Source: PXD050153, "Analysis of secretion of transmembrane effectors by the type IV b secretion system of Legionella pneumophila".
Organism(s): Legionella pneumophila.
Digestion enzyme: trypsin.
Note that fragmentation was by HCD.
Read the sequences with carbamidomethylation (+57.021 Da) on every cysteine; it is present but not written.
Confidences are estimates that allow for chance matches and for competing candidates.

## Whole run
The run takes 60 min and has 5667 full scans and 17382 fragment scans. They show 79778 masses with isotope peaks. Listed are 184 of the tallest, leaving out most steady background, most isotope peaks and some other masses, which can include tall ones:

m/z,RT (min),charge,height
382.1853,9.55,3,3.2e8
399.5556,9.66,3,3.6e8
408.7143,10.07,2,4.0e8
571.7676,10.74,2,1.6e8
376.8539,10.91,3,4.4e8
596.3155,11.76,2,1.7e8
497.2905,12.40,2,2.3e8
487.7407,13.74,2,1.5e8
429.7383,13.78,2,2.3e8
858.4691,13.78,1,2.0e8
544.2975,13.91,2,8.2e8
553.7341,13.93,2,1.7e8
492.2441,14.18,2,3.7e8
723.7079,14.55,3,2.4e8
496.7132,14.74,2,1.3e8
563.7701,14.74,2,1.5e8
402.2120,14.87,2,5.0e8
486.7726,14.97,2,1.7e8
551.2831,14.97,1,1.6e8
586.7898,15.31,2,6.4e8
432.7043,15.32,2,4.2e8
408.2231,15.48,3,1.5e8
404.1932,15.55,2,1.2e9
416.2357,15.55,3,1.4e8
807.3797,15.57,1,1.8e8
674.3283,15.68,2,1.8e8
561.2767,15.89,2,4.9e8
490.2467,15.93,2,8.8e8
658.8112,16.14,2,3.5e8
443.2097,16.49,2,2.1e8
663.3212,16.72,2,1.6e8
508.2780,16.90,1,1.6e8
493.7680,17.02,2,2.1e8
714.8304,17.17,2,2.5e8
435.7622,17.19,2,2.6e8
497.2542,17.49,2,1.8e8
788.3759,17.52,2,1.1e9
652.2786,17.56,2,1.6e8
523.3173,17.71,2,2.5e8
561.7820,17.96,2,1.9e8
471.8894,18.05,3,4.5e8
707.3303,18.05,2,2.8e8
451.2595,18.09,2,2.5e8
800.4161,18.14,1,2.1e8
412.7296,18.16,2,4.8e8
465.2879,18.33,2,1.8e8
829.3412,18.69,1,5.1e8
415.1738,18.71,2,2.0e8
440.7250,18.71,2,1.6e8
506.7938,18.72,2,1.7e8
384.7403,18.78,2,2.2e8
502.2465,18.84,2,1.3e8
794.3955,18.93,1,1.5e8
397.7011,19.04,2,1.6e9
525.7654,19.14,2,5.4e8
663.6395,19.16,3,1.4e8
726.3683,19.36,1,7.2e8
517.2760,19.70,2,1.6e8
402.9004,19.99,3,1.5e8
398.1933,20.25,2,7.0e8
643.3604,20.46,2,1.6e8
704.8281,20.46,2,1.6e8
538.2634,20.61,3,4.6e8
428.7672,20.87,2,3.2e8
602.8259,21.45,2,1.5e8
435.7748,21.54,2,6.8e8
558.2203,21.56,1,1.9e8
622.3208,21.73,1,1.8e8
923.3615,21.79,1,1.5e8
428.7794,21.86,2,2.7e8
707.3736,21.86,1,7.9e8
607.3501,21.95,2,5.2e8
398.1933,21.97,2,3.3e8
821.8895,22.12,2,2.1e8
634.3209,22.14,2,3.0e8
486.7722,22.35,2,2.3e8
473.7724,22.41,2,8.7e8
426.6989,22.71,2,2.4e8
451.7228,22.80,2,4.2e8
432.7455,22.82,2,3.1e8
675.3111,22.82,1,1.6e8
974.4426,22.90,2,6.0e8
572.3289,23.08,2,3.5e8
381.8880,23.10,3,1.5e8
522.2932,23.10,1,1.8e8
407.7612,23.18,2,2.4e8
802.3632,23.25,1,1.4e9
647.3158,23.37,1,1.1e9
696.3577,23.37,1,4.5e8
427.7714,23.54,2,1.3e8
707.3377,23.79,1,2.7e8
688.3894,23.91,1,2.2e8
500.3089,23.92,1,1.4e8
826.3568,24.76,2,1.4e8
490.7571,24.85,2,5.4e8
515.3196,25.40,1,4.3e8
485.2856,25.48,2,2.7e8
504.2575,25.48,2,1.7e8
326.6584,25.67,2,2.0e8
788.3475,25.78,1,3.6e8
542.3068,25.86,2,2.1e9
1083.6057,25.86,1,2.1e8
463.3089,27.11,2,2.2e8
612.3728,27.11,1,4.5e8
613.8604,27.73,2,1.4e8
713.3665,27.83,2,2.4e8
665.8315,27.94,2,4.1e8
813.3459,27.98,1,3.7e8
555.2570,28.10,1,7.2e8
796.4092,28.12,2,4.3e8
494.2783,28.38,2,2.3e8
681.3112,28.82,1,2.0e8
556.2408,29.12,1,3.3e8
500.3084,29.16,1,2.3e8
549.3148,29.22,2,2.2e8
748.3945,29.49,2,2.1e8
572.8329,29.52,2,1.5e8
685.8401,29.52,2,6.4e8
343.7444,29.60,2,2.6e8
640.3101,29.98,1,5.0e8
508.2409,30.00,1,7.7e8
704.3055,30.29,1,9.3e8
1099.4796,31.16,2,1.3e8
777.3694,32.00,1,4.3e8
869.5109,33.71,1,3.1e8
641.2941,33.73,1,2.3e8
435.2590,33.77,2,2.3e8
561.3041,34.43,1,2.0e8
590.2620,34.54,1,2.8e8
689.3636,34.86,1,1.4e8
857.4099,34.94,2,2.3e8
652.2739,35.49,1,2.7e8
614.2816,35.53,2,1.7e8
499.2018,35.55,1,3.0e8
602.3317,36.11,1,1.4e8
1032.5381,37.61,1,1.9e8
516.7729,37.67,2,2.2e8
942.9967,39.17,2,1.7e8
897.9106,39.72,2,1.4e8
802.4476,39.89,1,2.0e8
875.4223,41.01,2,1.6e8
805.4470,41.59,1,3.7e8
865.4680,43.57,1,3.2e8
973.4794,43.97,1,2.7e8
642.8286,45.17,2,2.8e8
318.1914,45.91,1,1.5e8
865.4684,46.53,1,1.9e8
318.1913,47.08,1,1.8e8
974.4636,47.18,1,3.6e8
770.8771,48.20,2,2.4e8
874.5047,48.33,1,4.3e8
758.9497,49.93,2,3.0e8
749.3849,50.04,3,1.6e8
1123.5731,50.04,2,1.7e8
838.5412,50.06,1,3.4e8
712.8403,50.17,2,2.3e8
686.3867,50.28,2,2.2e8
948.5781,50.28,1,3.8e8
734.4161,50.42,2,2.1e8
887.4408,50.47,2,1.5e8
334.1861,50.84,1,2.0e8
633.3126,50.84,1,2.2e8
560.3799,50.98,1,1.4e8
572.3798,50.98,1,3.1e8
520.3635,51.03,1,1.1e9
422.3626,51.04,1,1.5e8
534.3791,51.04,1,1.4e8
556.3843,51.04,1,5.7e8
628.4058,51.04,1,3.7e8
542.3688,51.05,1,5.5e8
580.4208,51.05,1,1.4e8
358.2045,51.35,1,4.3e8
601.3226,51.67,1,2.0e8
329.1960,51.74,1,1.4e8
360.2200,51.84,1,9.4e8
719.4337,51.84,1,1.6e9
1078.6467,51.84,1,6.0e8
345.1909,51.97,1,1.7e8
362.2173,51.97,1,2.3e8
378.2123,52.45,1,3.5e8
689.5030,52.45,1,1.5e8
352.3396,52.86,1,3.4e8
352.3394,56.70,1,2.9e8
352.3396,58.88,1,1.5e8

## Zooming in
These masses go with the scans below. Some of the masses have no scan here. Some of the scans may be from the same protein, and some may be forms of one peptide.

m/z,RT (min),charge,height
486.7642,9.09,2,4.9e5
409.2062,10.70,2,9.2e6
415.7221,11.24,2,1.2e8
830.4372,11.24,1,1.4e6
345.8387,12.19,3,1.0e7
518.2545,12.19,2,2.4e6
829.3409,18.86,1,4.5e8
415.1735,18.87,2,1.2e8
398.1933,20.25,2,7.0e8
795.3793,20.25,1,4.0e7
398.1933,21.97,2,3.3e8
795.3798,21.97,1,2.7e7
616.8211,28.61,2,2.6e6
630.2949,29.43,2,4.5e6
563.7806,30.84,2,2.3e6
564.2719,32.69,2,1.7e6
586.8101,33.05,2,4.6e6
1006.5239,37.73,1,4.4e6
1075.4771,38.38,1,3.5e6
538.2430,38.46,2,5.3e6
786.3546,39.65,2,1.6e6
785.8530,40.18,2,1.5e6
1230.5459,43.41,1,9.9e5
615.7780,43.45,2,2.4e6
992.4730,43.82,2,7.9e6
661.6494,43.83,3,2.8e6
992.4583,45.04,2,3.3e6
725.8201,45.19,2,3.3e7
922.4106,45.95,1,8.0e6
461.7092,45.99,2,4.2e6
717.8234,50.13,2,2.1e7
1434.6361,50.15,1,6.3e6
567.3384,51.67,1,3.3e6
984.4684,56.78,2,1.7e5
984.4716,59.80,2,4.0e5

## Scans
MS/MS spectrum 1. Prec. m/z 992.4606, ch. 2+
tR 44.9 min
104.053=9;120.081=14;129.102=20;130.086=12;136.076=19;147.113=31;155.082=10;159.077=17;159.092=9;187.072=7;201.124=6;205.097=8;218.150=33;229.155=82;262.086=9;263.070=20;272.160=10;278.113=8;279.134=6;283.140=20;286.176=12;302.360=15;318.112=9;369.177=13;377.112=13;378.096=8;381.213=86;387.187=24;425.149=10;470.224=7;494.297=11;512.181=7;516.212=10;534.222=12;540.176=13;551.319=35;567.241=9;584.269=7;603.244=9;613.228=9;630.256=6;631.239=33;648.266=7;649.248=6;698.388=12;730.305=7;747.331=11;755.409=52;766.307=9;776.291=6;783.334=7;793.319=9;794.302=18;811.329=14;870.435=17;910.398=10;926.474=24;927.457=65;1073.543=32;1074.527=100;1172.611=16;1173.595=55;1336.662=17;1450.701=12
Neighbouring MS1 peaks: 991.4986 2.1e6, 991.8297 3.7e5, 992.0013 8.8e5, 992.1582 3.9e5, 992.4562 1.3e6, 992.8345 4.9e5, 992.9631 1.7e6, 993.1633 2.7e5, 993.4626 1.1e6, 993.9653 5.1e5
Proposed sequence: TGLDM[Oxidation]NYVFGN[Deamidated]GFGIYAK (prob. 99%)
Assignments:
1074.53 y10
381.21 y3
927.46 y9
1173.60 y11
755.41 y7
551.32 y5
218.15 y2
631.24 b6-NH3
147.11 y1
387.19 b4
263.07 int DM[Oxidation]
129.10 y1-H2O
136.08 immonium Y
794.30 b7-NH3
870.44 y8
1336.66 y12
159.08 b2
811.33 b7
120.08 immonium F
540.18 int DM[Oxidation]NY
369.18 b4-H2O
377.11 int DM[Oxidation]N
534.22 b5
130.09 y1-NH3
698.39 y6
1450.70 y13
494.30 y4
747.33 b7-CH4SO
910.40 b8
425.15 int M[Oxidation]NY
516.21 b5-H2O
272.16 b3
262.09 int M[Oxidation]N
793.32 b7-H2O
104.05 immonium M
278.11 int NY
205.10 int FG
584.27 b6-CH4SO
783.33 a7
470.22 b5-CH4SO
648.27 b6
630.26 b6-H2O
201.12 y2-NH3

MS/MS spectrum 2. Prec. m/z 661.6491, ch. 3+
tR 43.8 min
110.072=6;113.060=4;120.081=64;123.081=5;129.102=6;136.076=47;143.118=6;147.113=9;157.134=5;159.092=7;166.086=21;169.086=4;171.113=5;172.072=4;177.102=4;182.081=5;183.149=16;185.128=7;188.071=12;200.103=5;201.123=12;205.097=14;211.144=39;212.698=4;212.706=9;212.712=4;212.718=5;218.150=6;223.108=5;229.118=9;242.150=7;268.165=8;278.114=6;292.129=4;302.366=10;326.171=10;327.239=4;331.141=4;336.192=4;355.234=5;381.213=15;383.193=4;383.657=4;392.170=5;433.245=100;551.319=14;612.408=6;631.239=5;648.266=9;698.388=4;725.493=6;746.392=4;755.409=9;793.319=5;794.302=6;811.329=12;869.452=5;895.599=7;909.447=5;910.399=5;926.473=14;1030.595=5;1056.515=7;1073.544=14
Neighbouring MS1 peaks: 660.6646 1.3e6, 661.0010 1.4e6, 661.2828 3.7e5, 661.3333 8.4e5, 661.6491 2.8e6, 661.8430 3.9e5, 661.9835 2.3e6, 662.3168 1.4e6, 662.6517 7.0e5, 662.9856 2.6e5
Against scan 1, the neutral mass is about 0.98 Da lighter. The peaks in common include scan 1's b7, b8, y1, y2, y3, y5, y6 and y7. Moved by the same mass: scan 1's y8 to 869.45, y9 to 926.47, y10 to 1073.54.
Proposed sequence: TGLDM[Oxidation]NYVFGNGFGIYAK (prob. 99%)
Assignments:
120.08 immonium F
136.08 immonium Y
381.21 y3
926.47 y9
1073.54 y10
551.32 y5
201.12 y2-NH3
811.33 b7
147.11 y1
648.27 b6
755.41 y7
1056.52 y10-NH3
794.30 b7-NH3
129.10 y1-H2O
218.15 y2
869.45 y8
909.45 y9-NH3
631.24 b6-NH3
793.32 b7-H2O
910.40 b8
698.39 y6

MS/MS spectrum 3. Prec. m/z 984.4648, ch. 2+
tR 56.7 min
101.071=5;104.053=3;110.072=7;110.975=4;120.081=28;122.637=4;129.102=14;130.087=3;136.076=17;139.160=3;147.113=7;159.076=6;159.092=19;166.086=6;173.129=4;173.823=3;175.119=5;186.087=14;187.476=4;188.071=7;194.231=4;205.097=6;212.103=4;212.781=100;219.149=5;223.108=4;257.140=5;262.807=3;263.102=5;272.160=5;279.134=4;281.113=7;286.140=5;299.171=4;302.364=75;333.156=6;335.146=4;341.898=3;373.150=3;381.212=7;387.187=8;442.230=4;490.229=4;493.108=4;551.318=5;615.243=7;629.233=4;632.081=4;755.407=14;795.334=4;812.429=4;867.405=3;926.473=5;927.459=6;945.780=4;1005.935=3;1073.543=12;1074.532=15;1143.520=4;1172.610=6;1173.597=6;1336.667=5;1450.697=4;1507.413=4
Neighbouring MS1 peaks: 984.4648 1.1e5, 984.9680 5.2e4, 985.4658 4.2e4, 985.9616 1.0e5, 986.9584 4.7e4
Against scan 1, the neutral mass is about 15.99 Da lighter. The peaks in common include that scan's y3, y5, y7, y9, y10, y11, y12 and y13. Shifted by that mass: that scan's b7 to 795.33.
Proposed sequence: TGLDMNYVFGN[Deamidated]GFGIYAK (prob. 95%)
Assignments:
120.08 immonium F
136.08 immonium Y
1074.53 y10
129.10 y1-H2O
755.41 y7
387.19 b4
147.11 y1
381.21 y3
615.24 b6-NH3
1173.60 y11
159.08 b2
927.46 y9
1336.67 y12
286.14 int GLD
272.16 b3
551.32 y5
1450.70 y13
795.33 b7
104.05 immonium M
130.09 y1-NH3

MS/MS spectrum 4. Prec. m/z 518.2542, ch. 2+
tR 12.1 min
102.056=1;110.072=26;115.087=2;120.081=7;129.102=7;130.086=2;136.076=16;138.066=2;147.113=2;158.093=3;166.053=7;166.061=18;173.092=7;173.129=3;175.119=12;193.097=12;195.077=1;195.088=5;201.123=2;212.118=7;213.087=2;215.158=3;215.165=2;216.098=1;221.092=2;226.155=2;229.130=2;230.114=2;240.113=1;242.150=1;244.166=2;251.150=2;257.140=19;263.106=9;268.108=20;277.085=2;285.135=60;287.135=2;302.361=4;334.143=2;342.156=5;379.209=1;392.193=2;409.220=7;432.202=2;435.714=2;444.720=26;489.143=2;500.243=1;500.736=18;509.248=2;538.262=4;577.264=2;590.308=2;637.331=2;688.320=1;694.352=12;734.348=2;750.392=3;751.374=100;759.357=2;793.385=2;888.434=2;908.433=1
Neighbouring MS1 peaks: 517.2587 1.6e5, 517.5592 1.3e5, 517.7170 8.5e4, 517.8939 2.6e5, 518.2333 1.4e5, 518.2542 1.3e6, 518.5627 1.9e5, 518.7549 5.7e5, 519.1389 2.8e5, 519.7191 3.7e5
Proposed sequence: FHGGVQ[Deamidated]YAR (prob. 99%)
Assignments:
751.37 y7
285.14 b2
110.07 immonium H
444.72 y8²⁺
257.14 a2
136.08 immonium Y
694.35 y6
175.12 y1
120.08 immonium F
409.22 y3
342.16 b3
195.09 int HG
538.26 y4
158.09 y1-NH3
734.35 y7-NH3
392.19 y3-NH3
888.43 y8
637.33 y5
509.25 precursor-H2O²⁺
229.13 y2-NH3

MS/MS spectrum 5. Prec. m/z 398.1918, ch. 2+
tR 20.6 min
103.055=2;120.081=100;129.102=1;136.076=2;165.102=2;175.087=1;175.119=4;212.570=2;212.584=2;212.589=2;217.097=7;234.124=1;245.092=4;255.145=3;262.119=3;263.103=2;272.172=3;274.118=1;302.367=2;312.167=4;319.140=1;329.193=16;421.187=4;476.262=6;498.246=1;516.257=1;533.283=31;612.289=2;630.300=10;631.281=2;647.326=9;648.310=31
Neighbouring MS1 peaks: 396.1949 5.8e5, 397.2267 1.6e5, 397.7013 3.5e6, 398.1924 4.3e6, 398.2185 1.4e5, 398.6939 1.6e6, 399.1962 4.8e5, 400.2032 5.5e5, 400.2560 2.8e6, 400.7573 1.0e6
Proposed sequence: FN[Deamidated]GFGPR (prob. 98%)
Assignments:
120.08 immonium F
533.28 y5
648.31 y6
329.19 y3
476.26 y4
312.17 y3-NH3
245.09 b2-H2O
175.12 y1
255.15 y2-NH3
262.12 int GFG
272.17 y2
263.10 b2
631.28 y6-NH3
516.26 y5-NH3

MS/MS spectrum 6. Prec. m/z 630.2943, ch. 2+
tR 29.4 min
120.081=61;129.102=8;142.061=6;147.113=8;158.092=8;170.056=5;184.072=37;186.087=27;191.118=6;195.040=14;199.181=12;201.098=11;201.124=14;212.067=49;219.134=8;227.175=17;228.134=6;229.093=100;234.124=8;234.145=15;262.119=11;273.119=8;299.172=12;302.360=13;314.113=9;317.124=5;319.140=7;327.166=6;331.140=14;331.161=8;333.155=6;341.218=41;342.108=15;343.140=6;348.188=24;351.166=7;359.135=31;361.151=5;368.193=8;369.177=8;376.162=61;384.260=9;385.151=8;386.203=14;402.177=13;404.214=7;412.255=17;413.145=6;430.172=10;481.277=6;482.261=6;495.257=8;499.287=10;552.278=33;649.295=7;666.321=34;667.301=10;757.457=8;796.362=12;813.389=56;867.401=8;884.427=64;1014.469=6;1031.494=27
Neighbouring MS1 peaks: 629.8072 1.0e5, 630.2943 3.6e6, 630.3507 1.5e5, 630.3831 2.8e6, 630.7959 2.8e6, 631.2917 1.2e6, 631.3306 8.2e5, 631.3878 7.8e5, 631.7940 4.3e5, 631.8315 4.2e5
Proposed sequence: NNFAFNGFNSK (prob. 99%)
Assignments:
229.09 b2
884.43 y8
376.16 b3
120.08 immonium F
813.39 y7
212.07 b2-NH3
666.32 y6
552.28 y5
359.14 b3-NH3
1031.49 y9
348.19 y3
234.15 y2
796.36 y7-NH3
262.12 int NF
201.10 a2
430.17 b4-NH3
129.10 y1-H2O
867.40 y8-NH3
331.16 y3-NH3
147.11 y1
495.26 y4
234.12 int NF-CO
649.30 y6-NH3
319.14 int FNG
333.16 int NFA
1014.47 y9-NH3

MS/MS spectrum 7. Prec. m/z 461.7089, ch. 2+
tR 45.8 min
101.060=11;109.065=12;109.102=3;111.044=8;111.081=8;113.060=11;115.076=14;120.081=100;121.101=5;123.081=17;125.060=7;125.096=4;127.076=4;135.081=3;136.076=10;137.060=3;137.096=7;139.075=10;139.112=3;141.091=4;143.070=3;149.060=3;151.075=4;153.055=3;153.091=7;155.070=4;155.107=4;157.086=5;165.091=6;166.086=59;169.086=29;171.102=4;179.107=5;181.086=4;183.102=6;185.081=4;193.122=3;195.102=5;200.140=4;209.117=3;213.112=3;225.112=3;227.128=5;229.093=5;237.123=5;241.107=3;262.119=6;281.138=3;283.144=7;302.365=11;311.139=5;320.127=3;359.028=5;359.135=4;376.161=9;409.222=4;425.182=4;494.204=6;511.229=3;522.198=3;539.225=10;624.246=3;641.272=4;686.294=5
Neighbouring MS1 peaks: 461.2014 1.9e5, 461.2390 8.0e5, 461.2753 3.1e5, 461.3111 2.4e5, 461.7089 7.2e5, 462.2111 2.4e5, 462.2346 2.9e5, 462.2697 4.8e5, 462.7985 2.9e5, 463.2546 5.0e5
Proposed sequence: YFNNFAF (prob. 95%)
Assignments:
120.08 immonium F
166.09 y1
539.23 b4
136.08 immonium Y
376.16 int FNN
283.14 a2
237.12 y2
311.14 b2
686.29 b5
425.18 b3
511.23 a4
522.20 b4-NH3

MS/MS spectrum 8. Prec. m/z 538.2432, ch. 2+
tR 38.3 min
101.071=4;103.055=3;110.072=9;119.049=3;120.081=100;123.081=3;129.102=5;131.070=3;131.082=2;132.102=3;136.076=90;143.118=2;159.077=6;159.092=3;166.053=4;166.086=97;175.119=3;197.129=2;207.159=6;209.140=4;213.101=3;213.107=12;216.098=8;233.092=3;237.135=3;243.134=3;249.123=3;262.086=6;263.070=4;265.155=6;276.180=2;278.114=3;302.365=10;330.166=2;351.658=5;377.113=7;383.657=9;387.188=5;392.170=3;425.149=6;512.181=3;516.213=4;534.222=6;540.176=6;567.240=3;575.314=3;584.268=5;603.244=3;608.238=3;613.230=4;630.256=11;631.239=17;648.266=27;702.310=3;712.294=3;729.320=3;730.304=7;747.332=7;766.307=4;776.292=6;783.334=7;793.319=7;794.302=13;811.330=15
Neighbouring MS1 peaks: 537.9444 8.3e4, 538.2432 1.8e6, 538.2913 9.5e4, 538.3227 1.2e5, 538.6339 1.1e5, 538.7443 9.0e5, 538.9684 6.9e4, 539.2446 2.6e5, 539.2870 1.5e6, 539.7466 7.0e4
Compared with scan 2, this peptide measures about 907.45 Da lighter. Recurring here: scan 2's b6 and b7. Shifted by that mass: that scan's y10 to 166.09 (y1 here).
Proposed sequence: TGLDM[Oxidation]NYVF (prob. 99%)
Assignments:
120.08 immonium F
166.09 y1
136.08 immonium Y
648.27 b6
631.24 b6-NH3
811.33 b7
794.30 b7-NH3
630.26 b6-H2O
793.32 b7-H2O
747.33 b7-CH4SO
377.11 int DM[Oxidation]N
783.33 a7
265.16 y2
262.09 int M[Oxidation]N
540.18 int DM[Oxidation]NY
159.08 b2
425.15 int M[Oxidation]NY
534.22 b5
387.19 b4
584.27 b6-CH4SO
263.07 int DM[Oxidation]
516.21 b5-H2O
278.11 int NY
131.08 a2

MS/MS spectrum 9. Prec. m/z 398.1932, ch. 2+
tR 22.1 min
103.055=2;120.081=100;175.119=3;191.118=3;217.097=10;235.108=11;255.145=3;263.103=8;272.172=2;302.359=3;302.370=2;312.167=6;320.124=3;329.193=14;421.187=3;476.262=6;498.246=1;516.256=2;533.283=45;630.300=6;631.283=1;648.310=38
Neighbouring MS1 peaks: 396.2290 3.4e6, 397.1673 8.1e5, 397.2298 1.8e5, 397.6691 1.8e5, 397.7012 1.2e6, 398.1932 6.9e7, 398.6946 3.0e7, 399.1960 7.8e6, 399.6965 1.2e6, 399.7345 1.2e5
The same precursor as scan 5, but 2 min later. The peaks in common include that scan's b2, y1, y2, y3, y4, y5 and y6.
Proposed sequence: FN[Deamidated]GFGPR (prob. 99%)
Assignments:
120.08 immonium F
533.28 y5
648.31 y6
329.19 y3
235.11 a2
263.10 b2
312.17 y3-NH3
476.26 y4
255.15 y2-NH3
320.12 b3
175.12 y1
272.17 y2
516.26 y5-NH3
631.28 y6-NH3

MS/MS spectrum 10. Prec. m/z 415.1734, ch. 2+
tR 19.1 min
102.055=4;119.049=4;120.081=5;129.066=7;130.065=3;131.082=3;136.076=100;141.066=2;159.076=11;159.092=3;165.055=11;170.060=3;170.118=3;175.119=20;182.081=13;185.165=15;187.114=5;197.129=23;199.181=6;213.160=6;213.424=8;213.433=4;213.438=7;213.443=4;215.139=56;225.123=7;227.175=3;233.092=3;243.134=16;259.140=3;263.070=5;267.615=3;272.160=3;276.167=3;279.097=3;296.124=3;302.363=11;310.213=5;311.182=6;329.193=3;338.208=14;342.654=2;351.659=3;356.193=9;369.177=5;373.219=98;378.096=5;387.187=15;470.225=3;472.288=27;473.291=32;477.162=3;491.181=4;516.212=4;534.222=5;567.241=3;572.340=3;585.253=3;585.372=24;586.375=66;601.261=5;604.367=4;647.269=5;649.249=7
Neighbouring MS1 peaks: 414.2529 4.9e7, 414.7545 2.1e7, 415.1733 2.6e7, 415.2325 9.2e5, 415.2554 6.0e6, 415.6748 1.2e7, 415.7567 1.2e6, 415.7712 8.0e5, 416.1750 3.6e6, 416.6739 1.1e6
Against scan 8, the neutral mass is about 246.14 Da lighter. Recurring here: scan 8's b2, b4 and b5.
Proposed sequence: TGLDM[Oxidation]NY (prob. 85%)
Assignments:
136.08 immonium Y
387.19 b4
182.08 y1
159.08 b2
369.18 b4-H2O
534.22 b5
516.21 b5-H2O
470.23 b5-CH4SO
131.08 a2
272.16 b3
296.12 y2
279.10 y2-NH3
141.07 b2-H2O

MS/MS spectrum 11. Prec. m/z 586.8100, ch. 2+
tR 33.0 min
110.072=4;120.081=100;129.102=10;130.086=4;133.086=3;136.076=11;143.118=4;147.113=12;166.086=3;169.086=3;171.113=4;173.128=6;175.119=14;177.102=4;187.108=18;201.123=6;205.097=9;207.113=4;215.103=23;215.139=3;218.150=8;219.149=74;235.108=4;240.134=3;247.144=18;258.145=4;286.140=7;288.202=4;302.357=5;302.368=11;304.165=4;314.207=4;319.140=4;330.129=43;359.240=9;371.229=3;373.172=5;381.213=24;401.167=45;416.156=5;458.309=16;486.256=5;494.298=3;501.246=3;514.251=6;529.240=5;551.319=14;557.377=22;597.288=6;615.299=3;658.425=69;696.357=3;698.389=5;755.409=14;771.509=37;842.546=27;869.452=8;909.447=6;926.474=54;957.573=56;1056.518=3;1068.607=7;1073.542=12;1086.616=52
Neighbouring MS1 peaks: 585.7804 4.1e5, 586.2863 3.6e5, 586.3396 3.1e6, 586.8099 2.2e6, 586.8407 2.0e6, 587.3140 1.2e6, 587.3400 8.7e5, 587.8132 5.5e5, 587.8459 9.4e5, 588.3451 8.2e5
Compared with scan 3, the neutral mass is about 795.31 Da lighter. Shared peaks include scan 3's y1, y3, y5 and y7.
Proposed sequence: VFGNGFGIYAK (prob. 99%)
Assignments:
120.08 immonium F
219.15 a2
926.47 y9
381.21 y3
247.14 b2
755.41 y7
551.32 y5
1073.54 y10
147.11 y1
136.08 immonium Y
129.10 y1-H2O
869.45 y8
218.15 y2
201.12 y2-NH3
909.45 y9-NH3
698.39 y6
304.17 b3
130.09 y1-NH3
319.14 int FGN
494.30 y4
1056.52 y10-NH3

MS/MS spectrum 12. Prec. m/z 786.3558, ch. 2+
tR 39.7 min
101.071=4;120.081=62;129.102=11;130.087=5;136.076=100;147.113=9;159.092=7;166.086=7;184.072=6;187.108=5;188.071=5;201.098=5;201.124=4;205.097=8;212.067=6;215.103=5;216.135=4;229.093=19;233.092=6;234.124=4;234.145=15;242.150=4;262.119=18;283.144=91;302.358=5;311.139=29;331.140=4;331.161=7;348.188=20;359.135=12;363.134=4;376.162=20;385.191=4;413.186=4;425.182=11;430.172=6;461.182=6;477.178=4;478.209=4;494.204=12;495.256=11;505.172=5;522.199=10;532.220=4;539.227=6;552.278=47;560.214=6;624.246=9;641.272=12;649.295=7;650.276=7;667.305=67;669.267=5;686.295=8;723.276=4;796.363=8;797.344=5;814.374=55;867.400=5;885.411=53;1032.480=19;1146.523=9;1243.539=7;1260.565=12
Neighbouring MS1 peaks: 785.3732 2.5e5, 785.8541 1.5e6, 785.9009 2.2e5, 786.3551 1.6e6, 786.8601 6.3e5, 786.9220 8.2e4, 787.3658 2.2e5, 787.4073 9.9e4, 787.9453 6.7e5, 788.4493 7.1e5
Proposed sequence: YFNNFAFN[Deamidated]GFNSK picked at isotope +1 (prob. 90%)
Assignments:
136.08 immonium Y
283.14 a2
667.31 y6
120.08 immonium F
814.37 y7
885.41 y8
552.28 y5
311.14 b2
376.16 int FNN
348.19 y3
1032.48 y9
229.09 int NN
262.12 int FN
234.15 y2
1260.57 y11
129.10 y1-H2O
425.18 b3
495.26 y4
522.20 b4-NH3
1146.52 y10
147.11 y1
686.30 b5
205.10 int GF
796.36 y7-H2O
649.30 y6-H2O
650.28 y6-NH3
331.16 y3-NH3
1243.54 y11-NH3
539.23 b4
201.10 int NN-CO
669.27 b5-NH3
867.40 y8-H2O
797.34 y7-NH3
130.09 y1-NH3
234.12 int FN-CO
216.14 y2-H2O

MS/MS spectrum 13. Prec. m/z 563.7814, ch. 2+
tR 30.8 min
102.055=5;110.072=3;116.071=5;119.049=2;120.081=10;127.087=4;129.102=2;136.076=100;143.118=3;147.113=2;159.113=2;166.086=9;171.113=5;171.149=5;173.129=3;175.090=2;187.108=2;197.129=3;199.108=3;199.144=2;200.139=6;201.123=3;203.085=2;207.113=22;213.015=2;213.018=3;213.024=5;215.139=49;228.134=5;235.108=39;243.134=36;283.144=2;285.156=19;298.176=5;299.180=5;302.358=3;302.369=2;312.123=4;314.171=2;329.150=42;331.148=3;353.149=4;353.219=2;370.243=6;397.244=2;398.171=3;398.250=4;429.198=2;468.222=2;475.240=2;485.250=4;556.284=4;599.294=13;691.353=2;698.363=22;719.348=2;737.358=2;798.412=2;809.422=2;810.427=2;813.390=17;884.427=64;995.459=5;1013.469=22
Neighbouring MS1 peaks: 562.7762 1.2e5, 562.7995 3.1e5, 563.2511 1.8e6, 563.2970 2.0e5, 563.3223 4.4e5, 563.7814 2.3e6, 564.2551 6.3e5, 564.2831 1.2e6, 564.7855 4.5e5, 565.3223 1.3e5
Proposed sequence: IEADVNRYF (prob. 99%)
Assignments:
136.08 immonium Y
884.43 y7
215.14 a2
329.15 y2
243.13 b2
698.36 y5
1013.47 y8
813.39 y6
599.29 y4
120.08 immonium F
166.09 y1
995.46 y8-H2O
102.06 immonium E
485.25 y3
314.17 b3
429.20 b4
798.41 b7
468.22 y3-NH3

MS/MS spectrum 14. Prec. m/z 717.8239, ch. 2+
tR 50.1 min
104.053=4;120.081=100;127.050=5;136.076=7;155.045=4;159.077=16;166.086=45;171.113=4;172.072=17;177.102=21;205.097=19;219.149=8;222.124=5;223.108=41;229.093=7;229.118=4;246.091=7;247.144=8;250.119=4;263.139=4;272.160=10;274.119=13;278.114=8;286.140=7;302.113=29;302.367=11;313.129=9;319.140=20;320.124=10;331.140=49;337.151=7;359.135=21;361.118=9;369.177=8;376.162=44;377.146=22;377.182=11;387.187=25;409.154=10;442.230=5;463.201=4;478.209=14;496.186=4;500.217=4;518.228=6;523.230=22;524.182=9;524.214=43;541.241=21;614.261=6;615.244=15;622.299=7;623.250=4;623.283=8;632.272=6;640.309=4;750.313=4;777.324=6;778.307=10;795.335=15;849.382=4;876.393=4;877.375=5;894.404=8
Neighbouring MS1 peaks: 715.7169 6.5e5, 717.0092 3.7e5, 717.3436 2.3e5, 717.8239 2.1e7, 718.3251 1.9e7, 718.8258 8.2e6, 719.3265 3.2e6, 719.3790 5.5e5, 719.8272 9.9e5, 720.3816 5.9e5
Compared with scan 8, this peptide measures about 359.16 Da heavier. Recurring here: that scan's b2, b4 and y1.
Proposed sequence: TGLDMNYVFGNGF (prob. 99%)
Assignments:
120.08 immonium F
166.09 y1
376.16 y4-H2O
524.21 y5-NH3
223.11 y2
387.19 b4
377.15 y4-NH3
541.24 y5
319.14 y3-H2O
205.10 y2-H2O
172.07 int GN
159.08 b2
795.34 b7
615.24 b6-NH3
377.18 int NYV
320.12 y3-NH3
778.31 b7-NH3
409.15 int MNY
272.16 b3
361.12 int DMN
524.18 int DMNY
278.11 int NY
219.15 int VF-CO
369.18 b4-H2O
247.14 int VF
623.28 y6-NH3
894.40 b8
286.14 int GLD
136.08 immonium Y
246.09 int MN
337.15 y3
229.09 int GNG
632.27 b6
777.32 b7-H2O
614.26 b6-H2O
518.23 b5
877.38 b8-NH3
500.22 b5-H2O
250.12 int NY-CO
263.14 int YV
876.39 b8-H2O
640.31 y6
171.11 int GL
229.12 int LD
104.05 immonium M

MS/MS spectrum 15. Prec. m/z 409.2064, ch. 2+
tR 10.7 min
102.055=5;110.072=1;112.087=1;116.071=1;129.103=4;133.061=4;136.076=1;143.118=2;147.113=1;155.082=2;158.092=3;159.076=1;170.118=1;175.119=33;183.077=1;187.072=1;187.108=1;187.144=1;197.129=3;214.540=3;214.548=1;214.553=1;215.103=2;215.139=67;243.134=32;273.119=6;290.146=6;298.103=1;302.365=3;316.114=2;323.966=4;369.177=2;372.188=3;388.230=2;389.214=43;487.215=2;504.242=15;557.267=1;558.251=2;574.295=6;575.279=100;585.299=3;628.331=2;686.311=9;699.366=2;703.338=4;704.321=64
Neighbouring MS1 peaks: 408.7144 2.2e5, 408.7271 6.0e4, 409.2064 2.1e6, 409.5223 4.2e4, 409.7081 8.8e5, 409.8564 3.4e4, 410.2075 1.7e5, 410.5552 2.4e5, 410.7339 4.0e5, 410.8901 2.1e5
Against scan 13, this peptide measures about 309.15 Da lighter. Shared peaks include scan 13's b2. Shifted by that mass: scan 13's y4 to 290.15 (y2 here), y5 to 389.21 (y3 here), y6 to 504.24 (y4 here), y7 to 575.28 (y5 here), y8 to 704.32 (y6 here).
Proposed sequence: IEADVN[Deamidated]R (prob. 99%)
Assignments:
575.28 y5
215.14 a2
704.32 y6
389.21 y3
175.12 y1
243.13 b2
504.24 y4
686.31 y6-H2O
290.15 y2
273.12 y2-NH3
102.06 immonium E
372.19 y3-NH3
158.09 y1-NH3
215.10 int DV
558.25 y5-NH3
487.22 y4-NH3
316.11 int EAD
112.09 immonium R-NH3
298.10 int EAD-H2O
187.07 int AD
557.27 y5-H2O
187.11 int DV-CO
159.08 int AD-CO

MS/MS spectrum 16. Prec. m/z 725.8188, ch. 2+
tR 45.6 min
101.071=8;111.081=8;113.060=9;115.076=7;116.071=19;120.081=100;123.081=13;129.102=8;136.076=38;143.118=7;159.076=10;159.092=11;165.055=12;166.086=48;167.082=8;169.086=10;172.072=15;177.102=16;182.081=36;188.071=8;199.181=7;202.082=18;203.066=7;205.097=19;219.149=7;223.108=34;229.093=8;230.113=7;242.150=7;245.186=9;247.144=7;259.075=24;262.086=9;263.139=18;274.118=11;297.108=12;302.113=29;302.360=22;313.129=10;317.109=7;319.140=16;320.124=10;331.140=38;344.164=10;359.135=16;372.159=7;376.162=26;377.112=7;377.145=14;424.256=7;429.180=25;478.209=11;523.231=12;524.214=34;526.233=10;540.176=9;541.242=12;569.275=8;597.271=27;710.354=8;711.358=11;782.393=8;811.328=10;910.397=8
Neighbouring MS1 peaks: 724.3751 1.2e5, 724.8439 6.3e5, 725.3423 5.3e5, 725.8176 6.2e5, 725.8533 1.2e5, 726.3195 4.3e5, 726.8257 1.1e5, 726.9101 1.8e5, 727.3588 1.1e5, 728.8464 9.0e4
Relative to scan 14, the neutral mass is about 15.99 Da heavier. Recurring here: that scan's b2, y1, y2 and y5. Moved by the same mass: that scan's b7 to 811.33, b8 to 910.40.
Proposed sequence: TGLDM[Oxidation]NYVFGNGF (prob. 75%)
Assignments:
120.08 immonium F
166.09 y1
136.08 immonium Y
223.11 y2
524.21 y5-NH3
376.16 y4-H2O
205.10 y2-H2O
319.14 y3-H2O
377.15 y4-NH3
541.24 y5
159.08 b2
811.33 b7
320.12 y3-NH3
540.18 int DM[Oxidation]NY
910.40 b8
229.09 int GNG
377.11 int DM[Oxidation]N

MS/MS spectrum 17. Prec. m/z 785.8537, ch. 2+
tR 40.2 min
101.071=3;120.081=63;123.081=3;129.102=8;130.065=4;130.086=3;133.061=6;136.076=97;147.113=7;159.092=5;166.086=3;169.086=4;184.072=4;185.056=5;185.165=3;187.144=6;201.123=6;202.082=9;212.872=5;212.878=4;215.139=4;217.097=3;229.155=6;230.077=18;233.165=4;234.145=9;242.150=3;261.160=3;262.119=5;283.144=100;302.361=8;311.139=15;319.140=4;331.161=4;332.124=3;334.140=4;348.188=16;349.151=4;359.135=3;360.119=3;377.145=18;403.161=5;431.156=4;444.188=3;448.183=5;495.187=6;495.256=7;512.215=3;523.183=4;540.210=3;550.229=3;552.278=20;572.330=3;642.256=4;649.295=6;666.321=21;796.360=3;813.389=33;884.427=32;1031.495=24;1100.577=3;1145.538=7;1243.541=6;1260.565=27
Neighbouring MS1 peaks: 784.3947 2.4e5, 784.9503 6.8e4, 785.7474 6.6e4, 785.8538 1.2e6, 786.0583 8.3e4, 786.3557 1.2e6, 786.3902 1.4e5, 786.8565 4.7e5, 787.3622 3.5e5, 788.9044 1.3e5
Relative to scan 6, the neutral mass is about 311.12 Da heavier. The peaks in common include scan 6's y2, y3, y4, y5, y6, y7, y8 and y9. Moved by the same mass: that scan's b2 to 540.21 (b4 here).
Proposed sequence: YFN[Deamidated]NFAFNGFNSK (prob. 95%)
Assignments:
283.14 a2
136.08 immonium Y
120.08 immonium F
813.39 y7
884.43 y8
1260.57 y11
1031.50 y9
666.32 y6
552.28 y5
230.08 int N[Deamidated]N
377.15 int FN[Deamidated]N
348.19 y3
311.14 b2
234.15 y2
202.08 int NS
129.10 y1-H2O
1145.54 y10
495.26 y4
147.11 y1
1243.54 y11-NH3
649.30 y6-NH3
262.12 int NF
448.18 int N[Deamidated]NFA
184.07 int NS-H2O
349.15 int FNS
319.14 int FNG
523.18 b4-NH3
331.16 y3-NH3
796.36 y7-NH3
130.09 y1-NH3
540.21 b4
512.22 a4

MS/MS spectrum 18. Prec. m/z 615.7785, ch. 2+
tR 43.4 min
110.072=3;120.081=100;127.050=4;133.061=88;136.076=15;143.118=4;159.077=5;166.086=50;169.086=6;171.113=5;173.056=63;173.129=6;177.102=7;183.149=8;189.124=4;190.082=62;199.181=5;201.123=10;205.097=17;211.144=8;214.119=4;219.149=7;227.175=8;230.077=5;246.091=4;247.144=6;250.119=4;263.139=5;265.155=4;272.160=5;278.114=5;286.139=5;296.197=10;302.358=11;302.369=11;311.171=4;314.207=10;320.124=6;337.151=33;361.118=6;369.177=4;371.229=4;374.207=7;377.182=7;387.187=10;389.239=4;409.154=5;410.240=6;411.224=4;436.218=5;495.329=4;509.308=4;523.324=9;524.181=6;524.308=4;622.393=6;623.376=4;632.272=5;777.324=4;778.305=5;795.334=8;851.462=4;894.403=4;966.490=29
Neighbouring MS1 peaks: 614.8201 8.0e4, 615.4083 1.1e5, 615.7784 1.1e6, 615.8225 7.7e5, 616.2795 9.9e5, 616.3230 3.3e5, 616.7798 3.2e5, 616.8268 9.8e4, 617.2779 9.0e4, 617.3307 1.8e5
Relative to scan 14, the neutral mass is about 204.09 Da lighter. The peaks in common include that scan's b2, b3, b4, b6, b7 and b8. Moved by the same mass: scan 14's y3 to 133.06 (y1 here), y5 to 337.15 (y3 here), y6 to 436.22 (y4 here).
Proposed sequence: TGLDMNYVFGN (prob. 99%)
Assignments:
120.08 immonium F
133.06 y1
173.06 y2-NH3
190.08 y2
337.15 y3
205.10 int FG
136.08 immonium Y
387.19 b4
795.33 b7
377.18 int NYV
219.15 int VF-CO
177.10 int FG-CO
320.12 y3-NH3
247.14 int VF
524.18 int DMNY
361.12 int DMN
272.16 b3
632.27 b6
263.14 int YV
159.08 b2
778.31 b7-NH3
409.15 int MNY
278.11 int NY
171.11 int GL
286.14 int GLD
436.22 y4
894.40 b8
143.12 int GL-CO
250.12 int NY-CO
369.18 b4-H2O
246.09 int MN
777.32 b7-H2O

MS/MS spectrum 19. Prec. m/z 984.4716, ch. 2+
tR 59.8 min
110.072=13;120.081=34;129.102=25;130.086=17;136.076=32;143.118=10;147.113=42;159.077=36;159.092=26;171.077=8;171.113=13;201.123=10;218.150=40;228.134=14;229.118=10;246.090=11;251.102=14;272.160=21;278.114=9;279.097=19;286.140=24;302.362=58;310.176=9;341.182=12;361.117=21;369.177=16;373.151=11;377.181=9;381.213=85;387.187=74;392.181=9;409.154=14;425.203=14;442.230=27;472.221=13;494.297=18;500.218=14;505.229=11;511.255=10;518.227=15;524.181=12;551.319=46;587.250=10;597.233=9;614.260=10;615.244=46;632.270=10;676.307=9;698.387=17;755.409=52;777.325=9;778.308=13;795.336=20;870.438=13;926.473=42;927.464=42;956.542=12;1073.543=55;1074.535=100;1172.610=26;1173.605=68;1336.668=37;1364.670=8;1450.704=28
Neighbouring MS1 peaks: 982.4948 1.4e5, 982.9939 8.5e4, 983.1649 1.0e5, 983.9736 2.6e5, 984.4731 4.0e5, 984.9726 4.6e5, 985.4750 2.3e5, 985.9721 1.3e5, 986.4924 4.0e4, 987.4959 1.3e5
The same precursor as scan 3, but 3 min later. Recurring here: that scan's y3, y5, y7, y9, y10, y11, y12 and y13.
Proposed sequence: TGLDMNYVFGN[Deamidated]GFGIYAK (prob. 90%)
Assignments:
1074.54 y10
381.21 y3
387.19 b4
1173.61 y11
755.41 y7
551.32 y5
615.24 b6-NH3
147.11 y1
927.46 y9
218.15 y2
1336.67 y12
159.08 b2
120.08 immonium F
136.08 immonium Y
1450.70 y13
129.10 y1-H2O
286.14 int GLD
361.12 int DMN
272.16 b3
795.34 b7
494.30 y4
130.09 y1-NH3
698.39 y6
369.18 b4-H2O
518.23 b5
409.15 int MNY
500.22 b5-H2O
778.31 b7-NH3
870.44 y8
171.11 int GL
524.18 int DMNY
246.09 int MN
229.12 int LD
632.27 b6
614.26 b6-H2O
143.12 int GL-CO
201.12 y2-NH3
278.11 int NY
377.18 int NYV
777.33 b7-H2O

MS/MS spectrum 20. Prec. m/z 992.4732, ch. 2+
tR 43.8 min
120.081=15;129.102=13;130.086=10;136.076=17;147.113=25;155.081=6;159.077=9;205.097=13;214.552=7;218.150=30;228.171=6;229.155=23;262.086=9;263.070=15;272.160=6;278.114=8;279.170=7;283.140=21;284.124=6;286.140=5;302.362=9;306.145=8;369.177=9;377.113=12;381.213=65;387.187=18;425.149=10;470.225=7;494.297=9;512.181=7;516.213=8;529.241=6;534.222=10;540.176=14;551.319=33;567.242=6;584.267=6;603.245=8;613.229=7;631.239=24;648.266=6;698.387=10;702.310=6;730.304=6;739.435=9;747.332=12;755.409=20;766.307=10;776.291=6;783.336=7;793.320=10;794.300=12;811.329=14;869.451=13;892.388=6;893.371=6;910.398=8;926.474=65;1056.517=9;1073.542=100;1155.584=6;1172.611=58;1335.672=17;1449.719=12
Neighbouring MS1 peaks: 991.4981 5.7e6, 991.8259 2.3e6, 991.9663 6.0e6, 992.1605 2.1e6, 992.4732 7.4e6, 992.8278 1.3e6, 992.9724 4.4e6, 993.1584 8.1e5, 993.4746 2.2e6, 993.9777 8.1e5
Proposed sequence: TGLDM[Oxidation]NYVFGNGFGIYAK picked at isotope +1 (prob. 99%)
Assignments:
1073.54 y10
926.47 y9
381.21 y3
1172.61 y11
551.32 y5
218.15 y2
147.11 y1
631.24 b6-NH3
755.41 y7
387.19 b4
1335.67 y12
136.08 immonium Y
263.07 int DM[Oxidation]
120.08 immonium F
540.18 int DM[Oxidation]NY
811.33 b7
129.10 y1-H2O
205.10 int FG
869.45 y8
794.30 b7-NH3
1449.72 y13
747.33 b7-CH4SO
377.11 int DM[Oxidation]N
534.22 b5
130.09 y1-NH3
698.39 y6
425.15 int M[Oxidation]NY
793.32 b7-H2O
494.30 y4
262.09 int M[Oxidation]N
1056.52 y10-NH3
369.18 b4-H2O
159.08 b2
278.11 int NY
516.21 b5-H2O
910.40 b8
470.23 b5-CH4SO
783.34 a7
893.37 b8-NH3
272.16 b3
584.27 b6-CH4SO
1155.58 y11-NH3
648.27 b6
892.39 b8-H2O
286.14 int GLD

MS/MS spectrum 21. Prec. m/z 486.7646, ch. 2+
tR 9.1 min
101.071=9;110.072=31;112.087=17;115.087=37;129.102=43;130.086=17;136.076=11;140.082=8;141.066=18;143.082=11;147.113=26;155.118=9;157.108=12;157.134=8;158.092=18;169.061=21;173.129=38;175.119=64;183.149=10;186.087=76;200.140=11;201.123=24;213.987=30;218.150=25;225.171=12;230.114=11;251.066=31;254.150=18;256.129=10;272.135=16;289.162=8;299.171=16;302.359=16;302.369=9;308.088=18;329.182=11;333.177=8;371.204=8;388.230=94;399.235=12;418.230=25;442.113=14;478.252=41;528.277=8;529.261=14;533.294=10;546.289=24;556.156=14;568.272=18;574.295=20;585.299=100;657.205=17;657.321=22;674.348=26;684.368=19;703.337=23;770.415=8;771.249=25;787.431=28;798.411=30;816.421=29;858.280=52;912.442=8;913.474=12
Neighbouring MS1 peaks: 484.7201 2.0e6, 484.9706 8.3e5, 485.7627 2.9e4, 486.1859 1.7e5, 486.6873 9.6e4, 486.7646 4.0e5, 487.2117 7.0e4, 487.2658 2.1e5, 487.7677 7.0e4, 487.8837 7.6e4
Proposed sequence: RIEADVNR (prob. 99%)
Assignments:
585.30 b5
388.23 y3
175.12 y1
478.25 precursor-NH3²⁺
798.41 b7
816.42 y7
703.34 y6
574.30 y5
684.37 b6
568.27 b5-NH3
158.09 y1-NH3
112.09 immonium R-NH3
272.14 y2-NH3
399.24 b3
157.11 y1-H2O
371.20 y3-NH3
770.42 a7
289.16 y2

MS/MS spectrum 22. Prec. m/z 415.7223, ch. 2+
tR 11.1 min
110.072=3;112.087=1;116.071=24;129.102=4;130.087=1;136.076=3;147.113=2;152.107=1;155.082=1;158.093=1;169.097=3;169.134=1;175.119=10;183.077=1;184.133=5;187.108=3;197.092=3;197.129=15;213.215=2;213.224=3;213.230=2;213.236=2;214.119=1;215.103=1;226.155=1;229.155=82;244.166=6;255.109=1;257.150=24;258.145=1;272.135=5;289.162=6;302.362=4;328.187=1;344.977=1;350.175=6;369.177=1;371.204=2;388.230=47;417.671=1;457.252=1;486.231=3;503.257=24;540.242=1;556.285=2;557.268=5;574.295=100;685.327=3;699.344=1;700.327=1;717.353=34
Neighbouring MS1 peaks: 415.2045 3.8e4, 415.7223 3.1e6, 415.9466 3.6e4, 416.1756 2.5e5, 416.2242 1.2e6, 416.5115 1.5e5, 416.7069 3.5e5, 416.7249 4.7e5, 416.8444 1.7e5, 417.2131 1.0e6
Compared with scan 21, the neutral mass is about 142.08 Da lighter. Shared peaks include that scan's y1, y2, y3 and y5. Shifted by that mass: scan 21's b3 to 257.15 (b2 here).
Proposed sequence: IE[Methyl]ADVNR (prob. 90%)
Assignments:
574.30 y5
229.16 a2
388.23 y3
717.35 y6
257.15 b2
503.26 y4
175.12 y1
289.16 y2
350.18 y6-H2O²⁺
272.14 y2-NH3
557.27 y5-NH3
486.23 y4-NH3
187.11 int E[Methyl]A-CO
197.09 int E[Methyl]A-H2O
371.20 y3-NH3
556.29 y5-H2O
700.33 y6-NH3
215.10 int E[Methyl]A
699.34 y6-H2O
328.19 b3
112.09 immonium R-NH3
158.09 y1-NH3
214.12 int VN

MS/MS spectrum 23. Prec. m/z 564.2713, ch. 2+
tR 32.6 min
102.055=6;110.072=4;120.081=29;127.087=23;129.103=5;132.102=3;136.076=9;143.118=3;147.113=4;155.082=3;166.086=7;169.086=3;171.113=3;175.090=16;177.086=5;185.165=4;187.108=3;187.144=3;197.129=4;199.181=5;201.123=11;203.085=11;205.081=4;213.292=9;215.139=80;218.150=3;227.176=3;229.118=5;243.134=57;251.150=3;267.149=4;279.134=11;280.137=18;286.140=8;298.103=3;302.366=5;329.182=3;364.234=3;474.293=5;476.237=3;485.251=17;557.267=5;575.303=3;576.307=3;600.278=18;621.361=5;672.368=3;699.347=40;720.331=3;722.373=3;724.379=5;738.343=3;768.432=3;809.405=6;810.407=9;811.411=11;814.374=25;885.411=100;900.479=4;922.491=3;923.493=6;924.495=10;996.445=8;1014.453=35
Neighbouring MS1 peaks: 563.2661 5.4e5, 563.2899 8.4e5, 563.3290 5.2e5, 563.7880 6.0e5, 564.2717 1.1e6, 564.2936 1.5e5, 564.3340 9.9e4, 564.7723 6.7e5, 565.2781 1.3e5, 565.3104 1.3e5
Compared with scan 13, this peptide measures about 0.98 Da heavier. The peaks in common include scan 13's b2, y1 and y3. Shifted by that mass: scan 13's y4 to 600.28, y5 to 699.35, y6 to 814.37, y7 to 885.41, y8 to 1014.45.
Proposed sequence: IEADVN[Deamidated]RYF (prob. 99%)
Assignments:
885.41 y7
215.14 a2
243.13 b2
699.35 y5
1014.45 y8
120.08 immonium F
814.37 y6
600.28 y4
485.25 y3
136.08 immonium Y
286.14 int ADV
996.45 y8-H2O
166.09 y1
102.06 immonium E

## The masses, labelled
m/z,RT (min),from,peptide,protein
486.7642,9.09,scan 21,RIEADVNR,Major outer membrane protein (Q5ZRC1)
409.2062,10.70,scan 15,IEADVN[Deamidated]R,Major outer membrane protein (Q5ZRC1)
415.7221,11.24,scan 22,IE[Methyl]ADVNR,Major outer membrane protein (Q5ZRC1)
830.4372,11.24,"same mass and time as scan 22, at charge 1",IE[Methyl]ADVNR,Major outer membrane protein (Q5ZRC1)
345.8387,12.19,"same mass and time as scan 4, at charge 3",FHGGVQ[Deamidated]YAR,Major outer membrane protein (Q5ZRC1)
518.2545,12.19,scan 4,FHGGVQ[Deamidated]YAR,Major outer membrane protein (Q5ZRC1)
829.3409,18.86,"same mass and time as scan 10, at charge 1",TGLDM[Oxidation]NY,Major outer membrane protein (Q5ZRC1)
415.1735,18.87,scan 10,TGLDM[Oxidation]NY,Major outer membrane protein (Q5ZRC1)
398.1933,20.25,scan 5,FN[Deamidated]GFGPR,Major outer membrane protein (Q5ZRC1)
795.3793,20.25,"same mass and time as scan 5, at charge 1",FN[Deamidated]GFGPR,Major outer membrane protein (Q5ZRC1)
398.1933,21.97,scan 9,FN[Deamidated]GFGPR,Major outer membrane protein (Q5ZRC1)
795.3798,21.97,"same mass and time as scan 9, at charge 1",FN[Deamidated]GFGPR,Major outer membrane protein (Q5ZRC1)
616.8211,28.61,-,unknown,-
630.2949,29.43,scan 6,NNFAFNGFNSK,Major outer membrane protein (Q5ZRC1)
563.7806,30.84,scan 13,IEADVNRYF,Major outer membrane protein (Q5ZRC1)
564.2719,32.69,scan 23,IEADVN[Deamidated]RYF,Major outer membrane protein (Q5ZRC1)
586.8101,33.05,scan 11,VFGNGFGIYAK,Major outer membrane protein (Q5ZRC1)
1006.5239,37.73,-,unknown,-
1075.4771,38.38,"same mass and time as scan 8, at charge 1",TGLDM[Oxidation]NYVF,Major outer membrane protein (Q5ZRC1)
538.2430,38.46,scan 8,TGLDM[Oxidation]NYVF,Major outer membrane protein (Q5ZRC1)
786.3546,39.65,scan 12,YFNNFAFN[Deamidated]GFNSK picked at isotope +1,Major outer membrane protein (Q5ZRC1)
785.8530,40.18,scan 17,YFN[Deamidated]NFAFNGFNSK,Major outer membrane protein (Q5ZRC1)
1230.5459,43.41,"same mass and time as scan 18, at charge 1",TGLDMNYVFGN,Major outer membrane protein (Q5ZRC1)
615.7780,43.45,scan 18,TGLDMNYVFGN,Major outer membrane protein (Q5ZRC1)
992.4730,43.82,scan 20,TGLDM[Oxidation]NYVFGNGFGIYAK picked at isotope +1,Major outer membrane protein (Q5ZRC1)
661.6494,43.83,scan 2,TGLDM[Oxidation]NYVFGNGFGIYAK,Major outer membrane protein (Q5ZRC1)
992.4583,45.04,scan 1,TGLDM[Oxidation]NYVFGN[Deamidated]GFGIYAK,Major outer membrane protein (Q5ZRC1)
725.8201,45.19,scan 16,TGLDM[Oxidation]NYVFGNGF (uncertain),"Major outer membrane protein (Q5ZRC1), if the peptide is right"
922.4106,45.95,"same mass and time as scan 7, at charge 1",YFNNFAF,Major outer membrane protein (Q5ZRC1)
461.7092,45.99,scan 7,YFNNFAF,Major outer membrane protein (Q5ZRC1)
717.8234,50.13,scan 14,TGLDMNYVFGNGF,Major outer membrane protein (Q5ZRC1)
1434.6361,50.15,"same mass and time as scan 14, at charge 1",TGLDMNYVFGNGF,Major outer membrane protein (Q5ZRC1)
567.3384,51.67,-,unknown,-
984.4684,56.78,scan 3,TGLDMNYVFGN[Deamidated]GFGIYAK,Major outer membrane protein (Q5ZRC1)
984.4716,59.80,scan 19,TGLDMNYVFGN[Deamidated]GFGIYAK,Major outer membrane protein (Q5ZRC1)

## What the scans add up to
- Scans 1, 2, 3, 4, 5, 6, 7, 8, 9, 10, 11, 12, 13, 14, 15, 17, 18, 19, 20, 21, 22 and 23: 14 peptides of Major outer membrane protein (lpg2961, Q5ZRC1). These scans cover residues 146-199 of its 288 residues. Scan 16 may belong here too.